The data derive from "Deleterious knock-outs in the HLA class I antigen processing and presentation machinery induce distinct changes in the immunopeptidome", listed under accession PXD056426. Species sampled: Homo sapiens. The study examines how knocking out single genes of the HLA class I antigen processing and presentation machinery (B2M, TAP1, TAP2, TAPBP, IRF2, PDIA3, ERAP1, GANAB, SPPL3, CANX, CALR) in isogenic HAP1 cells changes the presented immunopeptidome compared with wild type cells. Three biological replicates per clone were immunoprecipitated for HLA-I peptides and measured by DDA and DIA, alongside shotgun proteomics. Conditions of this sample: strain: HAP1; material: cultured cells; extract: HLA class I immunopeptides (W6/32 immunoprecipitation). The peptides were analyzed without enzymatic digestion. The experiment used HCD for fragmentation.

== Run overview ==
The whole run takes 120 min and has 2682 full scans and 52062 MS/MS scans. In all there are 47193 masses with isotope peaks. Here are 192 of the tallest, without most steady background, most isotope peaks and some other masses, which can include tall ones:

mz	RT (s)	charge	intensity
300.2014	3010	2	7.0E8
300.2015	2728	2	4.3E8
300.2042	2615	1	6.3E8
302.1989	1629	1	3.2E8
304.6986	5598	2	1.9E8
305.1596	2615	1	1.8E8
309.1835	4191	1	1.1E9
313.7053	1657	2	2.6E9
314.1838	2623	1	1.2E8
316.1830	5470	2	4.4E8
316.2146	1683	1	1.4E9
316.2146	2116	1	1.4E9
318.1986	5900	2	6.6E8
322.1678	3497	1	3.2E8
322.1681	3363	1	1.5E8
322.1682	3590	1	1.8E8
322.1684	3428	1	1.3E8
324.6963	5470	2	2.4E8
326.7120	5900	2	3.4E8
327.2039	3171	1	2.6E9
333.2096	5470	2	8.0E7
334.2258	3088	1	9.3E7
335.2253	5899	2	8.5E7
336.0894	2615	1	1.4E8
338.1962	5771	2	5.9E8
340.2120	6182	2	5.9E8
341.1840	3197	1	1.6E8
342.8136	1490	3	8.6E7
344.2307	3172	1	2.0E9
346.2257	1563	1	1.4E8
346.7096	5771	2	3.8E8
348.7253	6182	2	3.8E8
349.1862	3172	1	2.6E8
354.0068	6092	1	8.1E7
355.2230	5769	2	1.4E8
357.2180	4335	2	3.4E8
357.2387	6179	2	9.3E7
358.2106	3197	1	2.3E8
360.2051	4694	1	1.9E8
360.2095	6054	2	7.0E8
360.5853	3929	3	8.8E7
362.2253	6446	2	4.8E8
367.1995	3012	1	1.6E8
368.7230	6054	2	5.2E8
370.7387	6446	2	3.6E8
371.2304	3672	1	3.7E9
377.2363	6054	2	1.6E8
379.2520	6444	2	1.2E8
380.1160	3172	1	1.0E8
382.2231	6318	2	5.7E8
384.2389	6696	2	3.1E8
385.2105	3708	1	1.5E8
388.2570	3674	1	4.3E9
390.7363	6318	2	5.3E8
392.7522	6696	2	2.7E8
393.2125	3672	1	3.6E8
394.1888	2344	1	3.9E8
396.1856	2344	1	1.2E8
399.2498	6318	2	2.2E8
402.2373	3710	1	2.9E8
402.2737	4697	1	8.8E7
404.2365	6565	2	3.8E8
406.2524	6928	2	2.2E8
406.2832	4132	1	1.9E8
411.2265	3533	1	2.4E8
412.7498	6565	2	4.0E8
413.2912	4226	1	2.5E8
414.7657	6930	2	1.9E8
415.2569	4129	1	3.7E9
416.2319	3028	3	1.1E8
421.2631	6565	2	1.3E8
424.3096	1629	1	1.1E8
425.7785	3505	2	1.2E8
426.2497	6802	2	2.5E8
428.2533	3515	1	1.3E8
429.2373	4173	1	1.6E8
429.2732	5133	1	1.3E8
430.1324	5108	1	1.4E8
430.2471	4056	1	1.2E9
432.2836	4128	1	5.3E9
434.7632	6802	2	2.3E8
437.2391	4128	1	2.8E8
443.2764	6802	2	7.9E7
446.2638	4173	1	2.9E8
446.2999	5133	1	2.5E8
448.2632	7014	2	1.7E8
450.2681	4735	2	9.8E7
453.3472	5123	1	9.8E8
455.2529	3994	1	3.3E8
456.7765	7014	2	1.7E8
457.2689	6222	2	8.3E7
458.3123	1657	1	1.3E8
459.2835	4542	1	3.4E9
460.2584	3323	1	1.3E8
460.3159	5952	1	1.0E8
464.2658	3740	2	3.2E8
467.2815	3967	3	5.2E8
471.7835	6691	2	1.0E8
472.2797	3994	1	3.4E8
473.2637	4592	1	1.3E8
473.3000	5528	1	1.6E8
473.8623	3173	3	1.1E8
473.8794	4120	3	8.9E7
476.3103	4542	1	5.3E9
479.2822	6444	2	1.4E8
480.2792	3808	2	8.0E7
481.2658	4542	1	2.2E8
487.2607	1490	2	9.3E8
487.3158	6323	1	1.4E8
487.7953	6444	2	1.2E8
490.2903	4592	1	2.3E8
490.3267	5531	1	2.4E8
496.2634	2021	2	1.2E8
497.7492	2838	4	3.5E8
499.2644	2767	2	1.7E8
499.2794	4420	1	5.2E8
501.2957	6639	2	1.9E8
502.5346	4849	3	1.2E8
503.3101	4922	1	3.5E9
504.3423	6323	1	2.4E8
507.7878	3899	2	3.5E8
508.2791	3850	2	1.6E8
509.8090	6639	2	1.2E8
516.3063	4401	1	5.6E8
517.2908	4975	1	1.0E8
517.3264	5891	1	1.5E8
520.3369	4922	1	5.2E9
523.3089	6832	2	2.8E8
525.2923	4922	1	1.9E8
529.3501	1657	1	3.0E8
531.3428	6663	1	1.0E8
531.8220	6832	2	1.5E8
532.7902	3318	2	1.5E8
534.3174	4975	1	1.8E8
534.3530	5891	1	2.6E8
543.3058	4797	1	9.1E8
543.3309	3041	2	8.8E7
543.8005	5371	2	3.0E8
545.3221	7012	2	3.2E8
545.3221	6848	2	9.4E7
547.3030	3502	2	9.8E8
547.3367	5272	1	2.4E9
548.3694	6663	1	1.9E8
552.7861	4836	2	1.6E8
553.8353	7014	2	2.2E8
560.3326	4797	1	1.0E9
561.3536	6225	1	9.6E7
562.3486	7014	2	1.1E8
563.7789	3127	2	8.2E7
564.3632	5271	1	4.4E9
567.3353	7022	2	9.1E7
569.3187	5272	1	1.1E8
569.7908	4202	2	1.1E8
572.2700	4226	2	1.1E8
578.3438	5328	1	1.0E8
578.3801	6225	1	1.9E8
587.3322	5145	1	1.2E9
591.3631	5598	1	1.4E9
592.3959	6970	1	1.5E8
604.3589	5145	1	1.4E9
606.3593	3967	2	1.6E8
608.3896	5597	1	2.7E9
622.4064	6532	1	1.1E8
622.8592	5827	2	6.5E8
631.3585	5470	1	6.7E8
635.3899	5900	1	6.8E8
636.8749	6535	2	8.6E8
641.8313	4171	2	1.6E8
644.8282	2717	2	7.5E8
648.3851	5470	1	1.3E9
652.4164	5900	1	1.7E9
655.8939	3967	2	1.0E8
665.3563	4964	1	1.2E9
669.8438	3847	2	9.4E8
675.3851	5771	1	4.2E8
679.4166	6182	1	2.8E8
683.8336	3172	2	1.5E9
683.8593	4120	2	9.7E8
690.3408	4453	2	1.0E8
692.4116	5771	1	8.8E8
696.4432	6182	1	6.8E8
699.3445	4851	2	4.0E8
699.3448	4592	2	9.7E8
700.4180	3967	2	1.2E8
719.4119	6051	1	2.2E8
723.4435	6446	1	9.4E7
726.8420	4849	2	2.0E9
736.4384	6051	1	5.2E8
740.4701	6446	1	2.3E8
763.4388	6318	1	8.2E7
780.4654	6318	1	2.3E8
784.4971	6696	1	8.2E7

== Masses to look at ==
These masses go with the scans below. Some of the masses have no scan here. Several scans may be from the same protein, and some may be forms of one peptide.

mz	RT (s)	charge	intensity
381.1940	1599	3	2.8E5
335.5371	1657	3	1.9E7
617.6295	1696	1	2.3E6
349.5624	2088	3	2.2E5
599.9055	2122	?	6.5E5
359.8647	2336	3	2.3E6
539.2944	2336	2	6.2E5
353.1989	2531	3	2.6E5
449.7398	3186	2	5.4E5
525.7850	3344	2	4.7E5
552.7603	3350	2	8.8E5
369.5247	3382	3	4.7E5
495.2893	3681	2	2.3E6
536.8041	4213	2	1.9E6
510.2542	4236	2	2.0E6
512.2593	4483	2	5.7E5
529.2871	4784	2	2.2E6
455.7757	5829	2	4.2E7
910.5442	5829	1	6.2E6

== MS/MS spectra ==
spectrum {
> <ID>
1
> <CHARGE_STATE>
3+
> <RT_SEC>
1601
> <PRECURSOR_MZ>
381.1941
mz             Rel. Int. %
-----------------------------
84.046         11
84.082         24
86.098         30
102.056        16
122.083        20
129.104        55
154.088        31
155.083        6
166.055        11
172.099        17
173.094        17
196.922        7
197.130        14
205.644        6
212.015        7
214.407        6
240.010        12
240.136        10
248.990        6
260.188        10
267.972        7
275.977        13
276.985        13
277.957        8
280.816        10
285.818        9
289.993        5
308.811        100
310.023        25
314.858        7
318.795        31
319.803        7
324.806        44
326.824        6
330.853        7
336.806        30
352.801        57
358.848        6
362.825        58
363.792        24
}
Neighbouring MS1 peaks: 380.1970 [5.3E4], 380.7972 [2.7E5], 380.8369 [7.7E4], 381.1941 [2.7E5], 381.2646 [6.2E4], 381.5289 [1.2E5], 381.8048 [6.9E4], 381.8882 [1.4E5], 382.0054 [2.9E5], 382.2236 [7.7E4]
First choice: AEEKLNYKM[Oxidation], 0.60; or TATATATTTTTT, 0.05
Protein: Stathmin-3 (STMN3, Q9NZ72), if the peptide is right
Identified fragments for the first candidate: y1 = 166.055, a2 = 173.094, imm(E-H2O) = 84.046, imm(K-NH3) = 84.082, imm(L/I) = 86.098, imm(E) = 102.056

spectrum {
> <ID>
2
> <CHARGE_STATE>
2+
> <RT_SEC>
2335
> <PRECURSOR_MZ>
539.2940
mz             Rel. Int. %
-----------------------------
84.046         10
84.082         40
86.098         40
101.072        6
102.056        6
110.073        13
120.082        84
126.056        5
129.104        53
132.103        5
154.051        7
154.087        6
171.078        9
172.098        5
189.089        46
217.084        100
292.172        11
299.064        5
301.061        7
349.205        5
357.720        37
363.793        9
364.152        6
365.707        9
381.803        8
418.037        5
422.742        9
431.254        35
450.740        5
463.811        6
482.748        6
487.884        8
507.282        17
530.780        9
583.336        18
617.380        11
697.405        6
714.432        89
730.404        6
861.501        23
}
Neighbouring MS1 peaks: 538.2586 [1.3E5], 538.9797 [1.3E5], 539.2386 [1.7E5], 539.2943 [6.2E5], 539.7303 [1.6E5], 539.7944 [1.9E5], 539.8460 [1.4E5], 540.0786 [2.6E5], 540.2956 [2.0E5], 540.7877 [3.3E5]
First choice: SEFPSRNKL, 0.99
Protein: DnaJ homolog subfamily C member 21 (DNAJC21, Q5F1R6)
Identified fragments: y1 = 132.103, y5 = 617.380, y6 = 714.432, y6^2 = 357.720, y7 = 861.501, y7^2 = 431.254, b2 = 217.084, b3 = 364.152, y6-NH3 = 697.405, y6-NH3^2 = 349.205, y7-NH3^2 = 422.742, a2 = 189.089, precursor-NH3^2 = 530.780, internal PSRNK = 583.336, imm(E-H2O) = 84.046, imm(K-NH3) = 84.082, imm(L/I) = 86.098, imm(E) = 102.056, imm(F) = 120.082

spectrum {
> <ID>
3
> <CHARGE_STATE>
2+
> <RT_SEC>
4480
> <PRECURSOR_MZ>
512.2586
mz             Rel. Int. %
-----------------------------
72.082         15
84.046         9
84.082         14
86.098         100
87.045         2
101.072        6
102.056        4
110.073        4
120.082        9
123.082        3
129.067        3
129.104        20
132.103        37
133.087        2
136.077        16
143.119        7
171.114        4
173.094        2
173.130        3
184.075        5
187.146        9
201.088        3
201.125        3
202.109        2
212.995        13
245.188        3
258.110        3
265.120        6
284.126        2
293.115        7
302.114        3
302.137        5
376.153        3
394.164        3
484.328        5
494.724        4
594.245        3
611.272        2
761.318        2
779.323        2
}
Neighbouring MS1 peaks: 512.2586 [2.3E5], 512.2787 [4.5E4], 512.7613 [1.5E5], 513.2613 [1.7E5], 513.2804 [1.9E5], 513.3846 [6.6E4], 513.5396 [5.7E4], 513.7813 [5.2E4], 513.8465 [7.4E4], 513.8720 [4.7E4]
First choice: YETAEQGLL, 0.99
Protein: Zinc finger X-chromosomal protein (ZFX, P17010) (or a close relative)
Identified fragments: y1 = 132.103, y2 = 245.188, b2 = 293.115, b3 = 394.164, b5 = 594.245, b7 = 779.323, b3-H2O = 376.153, b7-H2O = 761.318, a2 = 265.120, internal GL-CO = 143.119, internal GL = 171.114, internal TA = 173.094, internal AE = 201.088, internal EQ = 258.110, internal ETA-H2O = 284.126, internal ETA = 302.137, imm(E-H2O) = 84.046, imm(L/I) = 86.098, imm(Q) = 101.072, imm(E) = 102.056, imm(Y) = 136.077

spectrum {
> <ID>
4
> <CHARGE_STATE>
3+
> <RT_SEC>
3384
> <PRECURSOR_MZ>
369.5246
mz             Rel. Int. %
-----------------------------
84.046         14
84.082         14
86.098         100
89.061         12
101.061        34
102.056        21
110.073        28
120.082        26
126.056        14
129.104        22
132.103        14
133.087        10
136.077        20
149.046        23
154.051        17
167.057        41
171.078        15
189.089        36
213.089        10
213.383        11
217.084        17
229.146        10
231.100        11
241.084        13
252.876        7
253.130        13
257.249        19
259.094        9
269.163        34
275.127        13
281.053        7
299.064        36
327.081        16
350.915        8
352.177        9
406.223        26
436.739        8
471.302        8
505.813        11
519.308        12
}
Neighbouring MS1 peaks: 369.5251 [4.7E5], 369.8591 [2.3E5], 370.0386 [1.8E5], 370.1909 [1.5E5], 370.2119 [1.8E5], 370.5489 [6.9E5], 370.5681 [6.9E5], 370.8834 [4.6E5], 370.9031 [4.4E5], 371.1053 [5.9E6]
First choice: SEEELIHHL, 0.99
Protein: Activity-dependent neuroprotector homeobox protein 2 (ADNP2, Q6IQ32)
Identified fragments: y1 = 132.103, y2 = 269.163, y3 = 406.223, y4 = 519.308, b2 = 217.084, y7-H2O^2 = 436.739, a2 = 189.089, imm(E-H2O) = 84.046, imm(L/I) = 86.098, imm(E) = 102.056, imm(H) = 110.073

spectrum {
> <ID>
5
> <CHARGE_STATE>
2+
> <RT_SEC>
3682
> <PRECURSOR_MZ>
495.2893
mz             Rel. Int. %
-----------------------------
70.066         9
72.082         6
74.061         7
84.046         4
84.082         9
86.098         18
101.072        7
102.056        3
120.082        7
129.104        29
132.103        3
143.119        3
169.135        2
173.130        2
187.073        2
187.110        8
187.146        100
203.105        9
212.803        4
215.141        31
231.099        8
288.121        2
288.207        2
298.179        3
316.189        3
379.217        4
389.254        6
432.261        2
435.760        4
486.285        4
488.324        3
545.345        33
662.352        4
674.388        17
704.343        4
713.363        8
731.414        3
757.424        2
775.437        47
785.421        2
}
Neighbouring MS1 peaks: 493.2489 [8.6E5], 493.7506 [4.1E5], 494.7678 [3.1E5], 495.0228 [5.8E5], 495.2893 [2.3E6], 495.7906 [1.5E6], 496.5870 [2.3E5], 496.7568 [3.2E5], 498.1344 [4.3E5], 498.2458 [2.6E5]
First choice: TLTEGVTRL, 0.99
Protein: ATP-dependent DNA helicase DDX31 (DDX31, Q9H8H2)
Identified fragments: y1 = 132.103, y2 = 288.207, y3 = 389.254, y4 = 488.324, y5 = 545.345, y6 = 674.388, y7 = 775.437, b2 = 215.141, b3 = 316.189, y7-H2O = 757.424, y7-H2O^2 = 379.217, y8-H2O^2 = 435.760, b3-H2O = 298.179, a1 = 74.061, a2 = 187.146, precursor-H2O^2 = 486.285, internal EG = 187.073, internal TE-CO = 203.105, internal TE = 231.099, internal TEG = 288.121, imm(V) = 72.082, imm(E-H2O) = 84.046, imm(L/I) = 86.098, imm(E) = 102.056

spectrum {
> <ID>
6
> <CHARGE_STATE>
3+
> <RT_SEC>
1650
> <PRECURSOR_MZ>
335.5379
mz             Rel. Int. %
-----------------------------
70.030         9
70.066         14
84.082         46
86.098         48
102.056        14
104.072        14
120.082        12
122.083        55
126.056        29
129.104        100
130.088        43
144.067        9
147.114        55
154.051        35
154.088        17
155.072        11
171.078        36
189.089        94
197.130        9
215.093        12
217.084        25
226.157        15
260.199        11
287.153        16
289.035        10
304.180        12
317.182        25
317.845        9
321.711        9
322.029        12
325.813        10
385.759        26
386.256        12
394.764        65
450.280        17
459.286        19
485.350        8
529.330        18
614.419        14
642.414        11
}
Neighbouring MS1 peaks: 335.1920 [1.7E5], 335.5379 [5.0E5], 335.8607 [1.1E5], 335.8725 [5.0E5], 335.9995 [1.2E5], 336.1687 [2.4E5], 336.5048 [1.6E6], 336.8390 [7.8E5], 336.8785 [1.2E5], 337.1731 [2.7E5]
First choice: no peptide assigned

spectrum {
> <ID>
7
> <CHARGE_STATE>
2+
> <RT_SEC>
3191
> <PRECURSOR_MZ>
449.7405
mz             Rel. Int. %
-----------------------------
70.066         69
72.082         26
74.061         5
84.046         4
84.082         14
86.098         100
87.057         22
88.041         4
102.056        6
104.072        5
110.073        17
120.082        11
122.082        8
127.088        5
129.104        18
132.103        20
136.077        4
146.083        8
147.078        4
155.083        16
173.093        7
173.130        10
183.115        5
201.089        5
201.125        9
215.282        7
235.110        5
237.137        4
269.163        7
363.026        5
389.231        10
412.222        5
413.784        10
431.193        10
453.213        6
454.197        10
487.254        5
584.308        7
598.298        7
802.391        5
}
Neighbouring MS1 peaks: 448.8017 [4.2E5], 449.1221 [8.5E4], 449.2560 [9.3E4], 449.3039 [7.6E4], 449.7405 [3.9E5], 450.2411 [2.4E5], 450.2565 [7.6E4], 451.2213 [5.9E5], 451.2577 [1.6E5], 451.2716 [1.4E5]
First choice: ISNPPGSNL, 0.99
Protein: Serine/threonine-protein kinase WNK1 (WNK1, Q9H4A3)
Identified fragments: y1 = 132.103, y5 = 487.254, y6 = 584.308, b2 = 201.125, b4 = 412.222, b2-H2O = 183.115, a2 = 173.130, internal PG-CO = 127.088, internal PG = 155.083, internal PPGSN = 453.213, imm(P) = 70.066, imm(L/I) = 86.098, imm(N) = 87.057

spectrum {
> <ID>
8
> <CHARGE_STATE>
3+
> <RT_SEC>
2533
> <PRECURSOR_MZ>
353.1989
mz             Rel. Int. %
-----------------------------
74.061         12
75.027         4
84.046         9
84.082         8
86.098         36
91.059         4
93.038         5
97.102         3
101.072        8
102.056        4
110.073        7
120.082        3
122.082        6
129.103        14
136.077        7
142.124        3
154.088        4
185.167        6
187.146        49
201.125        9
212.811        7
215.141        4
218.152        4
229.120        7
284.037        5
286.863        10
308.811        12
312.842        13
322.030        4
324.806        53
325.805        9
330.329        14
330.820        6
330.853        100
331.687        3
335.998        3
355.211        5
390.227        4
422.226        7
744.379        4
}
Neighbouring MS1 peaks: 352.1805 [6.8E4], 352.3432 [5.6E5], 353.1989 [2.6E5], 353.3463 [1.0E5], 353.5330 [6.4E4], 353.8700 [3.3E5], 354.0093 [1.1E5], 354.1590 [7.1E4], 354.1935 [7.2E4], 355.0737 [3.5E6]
First choice: TIVEM[Oxidation]LHKA, 0.99
Protein: Mitotic checkpoint serine/threonine-protein kinase BUB1 beta (BUB1B, O60566)
Identified fragments: y2 = 218.152, y3 = 355.211, y6 = 744.379, y7^2 = 422.226, b2 = 215.141, y2-NH3 = 201.125, y7-CH4SO^2 = 390.227, a1 = 74.061, a2 = 187.146, imm(E-H2O) = 84.046, imm(K-NH3) = 84.082, imm(L/I) = 86.098, imm(E) = 102.056, imm(H) = 110.073

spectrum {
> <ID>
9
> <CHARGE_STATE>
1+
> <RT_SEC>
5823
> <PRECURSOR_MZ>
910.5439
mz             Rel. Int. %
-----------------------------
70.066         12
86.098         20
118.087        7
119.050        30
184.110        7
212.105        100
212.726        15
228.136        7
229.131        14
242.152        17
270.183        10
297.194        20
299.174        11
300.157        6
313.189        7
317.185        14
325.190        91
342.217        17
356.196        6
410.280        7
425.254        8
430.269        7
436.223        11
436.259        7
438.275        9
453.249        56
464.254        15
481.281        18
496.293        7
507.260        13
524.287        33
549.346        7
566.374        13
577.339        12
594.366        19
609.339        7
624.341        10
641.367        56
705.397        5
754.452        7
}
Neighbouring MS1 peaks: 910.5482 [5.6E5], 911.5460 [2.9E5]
First choice: GVLPNIQAV, 0.99
Protein: Histone H2A type 1-D (H2AC7, P20671) (or a close relative)
Identified fragments: y1 = 118.087, y3 = 317.185, y4 = 430.269, y6 = 641.367, y7 = 754.452, b3 = 270.183, b5 = 481.281, b6 = 594.366, y3-H2O = 299.174, y6-NH3 = 624.341, b5-NH3 = 464.254, b6-NH3 = 577.339, b7-NH3 = 705.397, a6 = 566.374, internal IQA = 313.189, internal LPN = 325.190, internal NIQ = 356.196, internal LPNI = 438.275, internal PNIQ = 453.249, internal PNIQA = 524.287, imm(P) = 70.066, imm(L/I) = 86.098

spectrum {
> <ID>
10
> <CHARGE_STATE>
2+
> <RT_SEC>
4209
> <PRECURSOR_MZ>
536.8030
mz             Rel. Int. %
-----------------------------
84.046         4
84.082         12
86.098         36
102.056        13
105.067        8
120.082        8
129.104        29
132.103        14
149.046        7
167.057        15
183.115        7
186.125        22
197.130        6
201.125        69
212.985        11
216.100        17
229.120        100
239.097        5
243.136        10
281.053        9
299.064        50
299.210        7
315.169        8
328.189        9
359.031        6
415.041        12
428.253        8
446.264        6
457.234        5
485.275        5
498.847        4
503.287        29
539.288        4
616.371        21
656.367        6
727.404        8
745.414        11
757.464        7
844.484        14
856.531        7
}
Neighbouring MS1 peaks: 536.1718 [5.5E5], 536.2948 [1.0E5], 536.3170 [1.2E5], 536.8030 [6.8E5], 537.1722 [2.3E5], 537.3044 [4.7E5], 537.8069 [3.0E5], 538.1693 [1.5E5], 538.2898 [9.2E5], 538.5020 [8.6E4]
First choice: VEVEIGKEGL, 0.99
Protein: Metal transporter CNNM3 (CNNM3, Q8NE01)
Identified fragments: y1 = 132.103, y4 = 446.264, y5 = 503.287, y6 = 616.371, y7 = 745.414, y8 = 844.484, b2 = 229.120, b3 = 328.189, b4 = 457.234, y4-H2O = 428.253, y5-H2O = 485.275, y7-H2O = 727.404, a2 = 201.125, internal GK = 186.125, internal EI = 243.136, internal IGK = 299.210, internal GKE = 315.169, imm(E-H2O) = 84.046, imm(K-NH3) = 84.082, imm(L/I) = 86.098, imm(E) = 102.056

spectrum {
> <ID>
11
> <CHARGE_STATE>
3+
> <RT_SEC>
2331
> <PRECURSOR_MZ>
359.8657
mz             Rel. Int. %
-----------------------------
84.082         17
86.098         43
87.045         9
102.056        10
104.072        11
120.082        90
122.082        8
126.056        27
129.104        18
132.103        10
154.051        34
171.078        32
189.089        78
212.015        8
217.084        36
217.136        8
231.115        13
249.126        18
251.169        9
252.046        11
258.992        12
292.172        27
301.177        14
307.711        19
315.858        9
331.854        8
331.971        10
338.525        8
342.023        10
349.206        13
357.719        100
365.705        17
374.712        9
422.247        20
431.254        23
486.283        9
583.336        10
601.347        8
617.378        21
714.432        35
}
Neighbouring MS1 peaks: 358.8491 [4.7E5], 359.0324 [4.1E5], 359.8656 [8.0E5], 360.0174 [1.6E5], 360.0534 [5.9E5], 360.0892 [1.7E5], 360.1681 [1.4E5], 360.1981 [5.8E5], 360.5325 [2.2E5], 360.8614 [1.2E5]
The same neutral mass as scan 2, at another charge and at about the same time. Recurring here: that scan's b2, y1, y5, y6, y6^2 and y7^2.
First choice: SEFPSRNKL, 0.99
Protein: DnaJ homolog subfamily C member 21 (DNAJC21, Q5F1R6)
Identified fragments: y1 = 132.103, y5 = 617.378, y6 = 714.432, y6^2 = 357.719, y7^2 = 431.254, b2 = 217.084, y6-NH3^2 = 349.206, y7-H2O^2 = 422.247, a2 = 189.089, internal SRNK = 486.283, internal PSRNK = 583.336, imm(K-NH3) = 84.082, imm(L/I) = 86.098, imm(E) = 102.056, imm(F) = 120.082

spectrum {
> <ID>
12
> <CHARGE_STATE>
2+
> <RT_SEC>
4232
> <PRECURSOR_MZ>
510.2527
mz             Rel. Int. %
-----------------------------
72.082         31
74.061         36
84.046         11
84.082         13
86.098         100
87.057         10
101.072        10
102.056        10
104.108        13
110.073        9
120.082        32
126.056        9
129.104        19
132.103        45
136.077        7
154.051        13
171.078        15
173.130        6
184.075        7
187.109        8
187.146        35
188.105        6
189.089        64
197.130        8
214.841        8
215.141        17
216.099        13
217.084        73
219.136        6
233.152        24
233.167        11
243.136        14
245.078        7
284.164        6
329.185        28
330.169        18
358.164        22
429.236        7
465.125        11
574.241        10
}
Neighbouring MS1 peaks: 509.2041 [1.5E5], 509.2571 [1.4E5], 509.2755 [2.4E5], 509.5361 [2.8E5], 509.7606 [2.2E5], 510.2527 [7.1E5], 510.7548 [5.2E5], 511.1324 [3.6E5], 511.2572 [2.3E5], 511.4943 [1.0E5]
First choice: SEIEDVNTL, 0.99
Protein: FK506-binding protein 15 (FKBP15, Q5T1M5)
Identified fragments: y1 = 132.103, y2 = 233.152, b2 = 217.084, b3 = 330.169, b5 = 574.241, y2-H2O = 215.141, y3-H2O = 329.185, y4-NH3 = 429.236, a2 = 189.089, internal NT-CO = 188.105, internal NT = 216.099, internal EI = 243.136, internal ED = 245.078, internal IED = 358.164, imm(V) = 72.082, imm(T) = 74.061, imm(E-H2O) = 84.046, imm(L/I) = 86.098, imm(N) = 87.057, imm(E) = 102.056

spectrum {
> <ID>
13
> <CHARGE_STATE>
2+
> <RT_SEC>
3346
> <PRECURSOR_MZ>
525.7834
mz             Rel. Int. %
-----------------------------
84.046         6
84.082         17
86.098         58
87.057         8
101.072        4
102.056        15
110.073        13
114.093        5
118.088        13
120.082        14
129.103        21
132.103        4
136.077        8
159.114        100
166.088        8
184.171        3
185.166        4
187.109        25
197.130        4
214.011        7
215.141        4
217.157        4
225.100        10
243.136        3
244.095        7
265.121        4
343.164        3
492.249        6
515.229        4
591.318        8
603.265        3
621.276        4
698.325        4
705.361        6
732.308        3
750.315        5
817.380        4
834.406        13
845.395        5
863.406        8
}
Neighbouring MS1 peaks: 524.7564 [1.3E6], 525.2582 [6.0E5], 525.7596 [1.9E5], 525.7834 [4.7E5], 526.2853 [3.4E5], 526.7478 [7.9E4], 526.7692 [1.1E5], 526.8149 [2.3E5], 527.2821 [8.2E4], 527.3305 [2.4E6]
First choice: KEYAVNEVV, 0.90
Protein: Mortality factor 4-like protein 1 (MORF4L1, Q9UBU8) (or a close relative)
Identified fragments: y1 = 118.088, y2 = 217.157, b4 = 492.249, b5 = 591.318, b6 = 705.361, b7 = 834.406, b7-NH3 = 817.380, imm(E-H2O) = 84.046, imm(K-NH3) = 84.082, imm(N) = 87.057, imm(E) = 102.056, imm(Y) = 136.077

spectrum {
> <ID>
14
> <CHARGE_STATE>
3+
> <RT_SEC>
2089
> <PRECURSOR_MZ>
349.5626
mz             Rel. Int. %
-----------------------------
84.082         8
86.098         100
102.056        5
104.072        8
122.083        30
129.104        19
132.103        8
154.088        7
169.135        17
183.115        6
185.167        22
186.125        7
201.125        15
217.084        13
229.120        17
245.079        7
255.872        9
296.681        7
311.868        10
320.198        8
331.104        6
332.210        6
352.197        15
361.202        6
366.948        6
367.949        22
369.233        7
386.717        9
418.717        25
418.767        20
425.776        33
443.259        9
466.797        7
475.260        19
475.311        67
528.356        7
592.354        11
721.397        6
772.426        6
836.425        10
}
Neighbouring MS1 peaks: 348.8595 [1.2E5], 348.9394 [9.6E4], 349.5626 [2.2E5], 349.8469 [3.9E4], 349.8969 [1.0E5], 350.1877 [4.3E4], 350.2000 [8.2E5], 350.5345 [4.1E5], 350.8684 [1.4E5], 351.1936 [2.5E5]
First choice: PVGRVHRLL, 0.90
Protein: Histone H2A type 1-D (H2AC7, P20671) (or a close relative)
Identified fragments: y1 = 132.103, y7^2 = 425.776, y8^2 = 475.311, y8-NH3^2 = 466.797, a2 = 169.135, imm(L/I) = 86.098

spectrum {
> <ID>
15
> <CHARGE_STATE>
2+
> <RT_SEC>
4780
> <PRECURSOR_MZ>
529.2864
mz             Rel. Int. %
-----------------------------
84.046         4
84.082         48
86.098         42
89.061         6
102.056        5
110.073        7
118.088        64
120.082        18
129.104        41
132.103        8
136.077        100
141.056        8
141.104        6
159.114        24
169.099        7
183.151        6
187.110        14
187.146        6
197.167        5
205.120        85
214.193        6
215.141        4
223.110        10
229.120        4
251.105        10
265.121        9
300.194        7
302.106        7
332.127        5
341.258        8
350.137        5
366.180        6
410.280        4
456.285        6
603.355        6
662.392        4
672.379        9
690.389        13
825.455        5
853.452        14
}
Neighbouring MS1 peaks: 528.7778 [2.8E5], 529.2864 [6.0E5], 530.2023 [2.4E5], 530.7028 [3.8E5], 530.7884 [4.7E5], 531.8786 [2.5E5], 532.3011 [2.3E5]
First choice: KIVDFSYSV, 0.99
Protein: Mitotic checkpoint serine/threonine-protein kinase BUB1 beta (BUB1B, O60566)
Identified fragments: y1 = 118.088, y2 = 205.120, b3 = 341.258, b4 = 456.285, b5 = 603.355, b6 = 690.389, b7 = 853.452, y2-H2O = 187.110, b6-H2O = 672.379, a2 = 214.193, a6 = 662.392, a7 = 825.455, internal SY-CO = 223.110, internal SY = 251.105, internal DFS-H2O = 332.127, internal DFS = 350.137, imm(K-NH3) = 84.082, imm(L/I) = 86.098, imm(F) = 120.082, imm(Y) = 136.077

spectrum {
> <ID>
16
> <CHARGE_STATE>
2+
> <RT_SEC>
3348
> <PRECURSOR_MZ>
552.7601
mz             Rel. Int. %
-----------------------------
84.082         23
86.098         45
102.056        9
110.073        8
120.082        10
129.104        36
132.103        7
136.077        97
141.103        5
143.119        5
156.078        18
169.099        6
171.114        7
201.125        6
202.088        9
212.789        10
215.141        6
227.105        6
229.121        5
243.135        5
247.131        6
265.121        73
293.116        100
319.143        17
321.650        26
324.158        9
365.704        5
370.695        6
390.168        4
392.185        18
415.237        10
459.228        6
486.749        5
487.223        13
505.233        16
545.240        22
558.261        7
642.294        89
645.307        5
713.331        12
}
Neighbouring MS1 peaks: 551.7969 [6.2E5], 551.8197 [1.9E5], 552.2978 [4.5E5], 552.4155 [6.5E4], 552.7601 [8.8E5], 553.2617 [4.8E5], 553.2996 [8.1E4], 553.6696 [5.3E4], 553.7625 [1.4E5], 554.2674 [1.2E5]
First choice: YEVAPPEYH, 0.99
Protein: Mortality factor 4-like protein 1 (MORF4L1, Q9UBU8)
Identified fragments: y1 = 156.078, y2 = 319.143, y4 = 545.240, y5 = 642.294, y5^2 = 321.650, y6 = 713.331, b2 = 293.116, b3 = 392.185, a2 = 265.121, internal AP-CO = 141.103, internal VA-CO = 143.119, internal AP = 169.099, internal VA = 171.114, internal EV-CO = 201.125, internal PE = 227.105, internal EV = 229.121, internal PPE = 324.158, internal PEY = 390.168, internal PPEY = 487.223, imm(E) = 102.056, imm(H) = 110.073, imm(Y) = 136.077

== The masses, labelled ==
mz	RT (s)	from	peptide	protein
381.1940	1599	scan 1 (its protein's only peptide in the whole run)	AEEKLNYKM[Oxidation] (uncertain)	STMN3, if the peptide is right (rests on one peptide)
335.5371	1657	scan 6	unlabelled	-
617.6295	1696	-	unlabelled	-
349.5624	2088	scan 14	PVGRVHRLL	H2AC7 (or a close relative)
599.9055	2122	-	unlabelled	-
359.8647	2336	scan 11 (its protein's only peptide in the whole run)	SEFPSRNKL	DNAJC21 (rests on one peptide)
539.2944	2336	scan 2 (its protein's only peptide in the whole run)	SEFPSRNKL	DNAJC21 (rests on one peptide)
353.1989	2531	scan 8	TIVEM[Oxidation]LHKA	BUB1B
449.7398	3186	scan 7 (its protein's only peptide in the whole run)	ISNPPGSNL	WNK1 (rests on one peptide)
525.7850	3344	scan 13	KEYAVNEVV	MORF4L1 (or a close relative)
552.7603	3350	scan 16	YEVAPPEYH	MORF4L1
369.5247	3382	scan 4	SEEELIHHL	ADNP2
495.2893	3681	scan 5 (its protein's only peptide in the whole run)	TLTEGVTRL	DDX31 (rests on one peptide)
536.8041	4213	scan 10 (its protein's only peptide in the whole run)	VEVEIGKEGL	CNNM3 (rests on one peptide)
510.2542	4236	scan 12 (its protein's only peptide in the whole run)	SEIEDVNTL	FKBP15 (rests on one peptide)
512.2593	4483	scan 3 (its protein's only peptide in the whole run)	YETAEQGLL	ZFX (or a close relative) (rests on one peptide)
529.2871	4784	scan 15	KIVDFSYSV	BUB1B
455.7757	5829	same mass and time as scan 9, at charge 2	GVLPNIQAV	H2AC7 (or a close relative)
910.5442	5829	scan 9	GVLPNIQAV	H2AC7 (or a close relative)

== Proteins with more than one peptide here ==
- Scans 8 and 15: 2 peptides of Mitotic checkpoint serine/threonine-protein kinase BUB1 beta (BUB1B, O60566). These scans cover residues 868-876 and 908-916 of its 1050 residues.
- Scans 9 and 14: 2 peptides of Histone H2A type 1-D (H2AC7, P20671). These scans cover residues 27-35 and 107-115 of its 130 residues. Each could also come from a close relative.
- Scans 13 and 16: 2 peptides of Mortality factor 4-like protein 1 (MORF4L1, Q9UBU8). These scans cover residues 249-257 and 350-358 of its 362 residues. 1 of the peptides could also come from a close relative.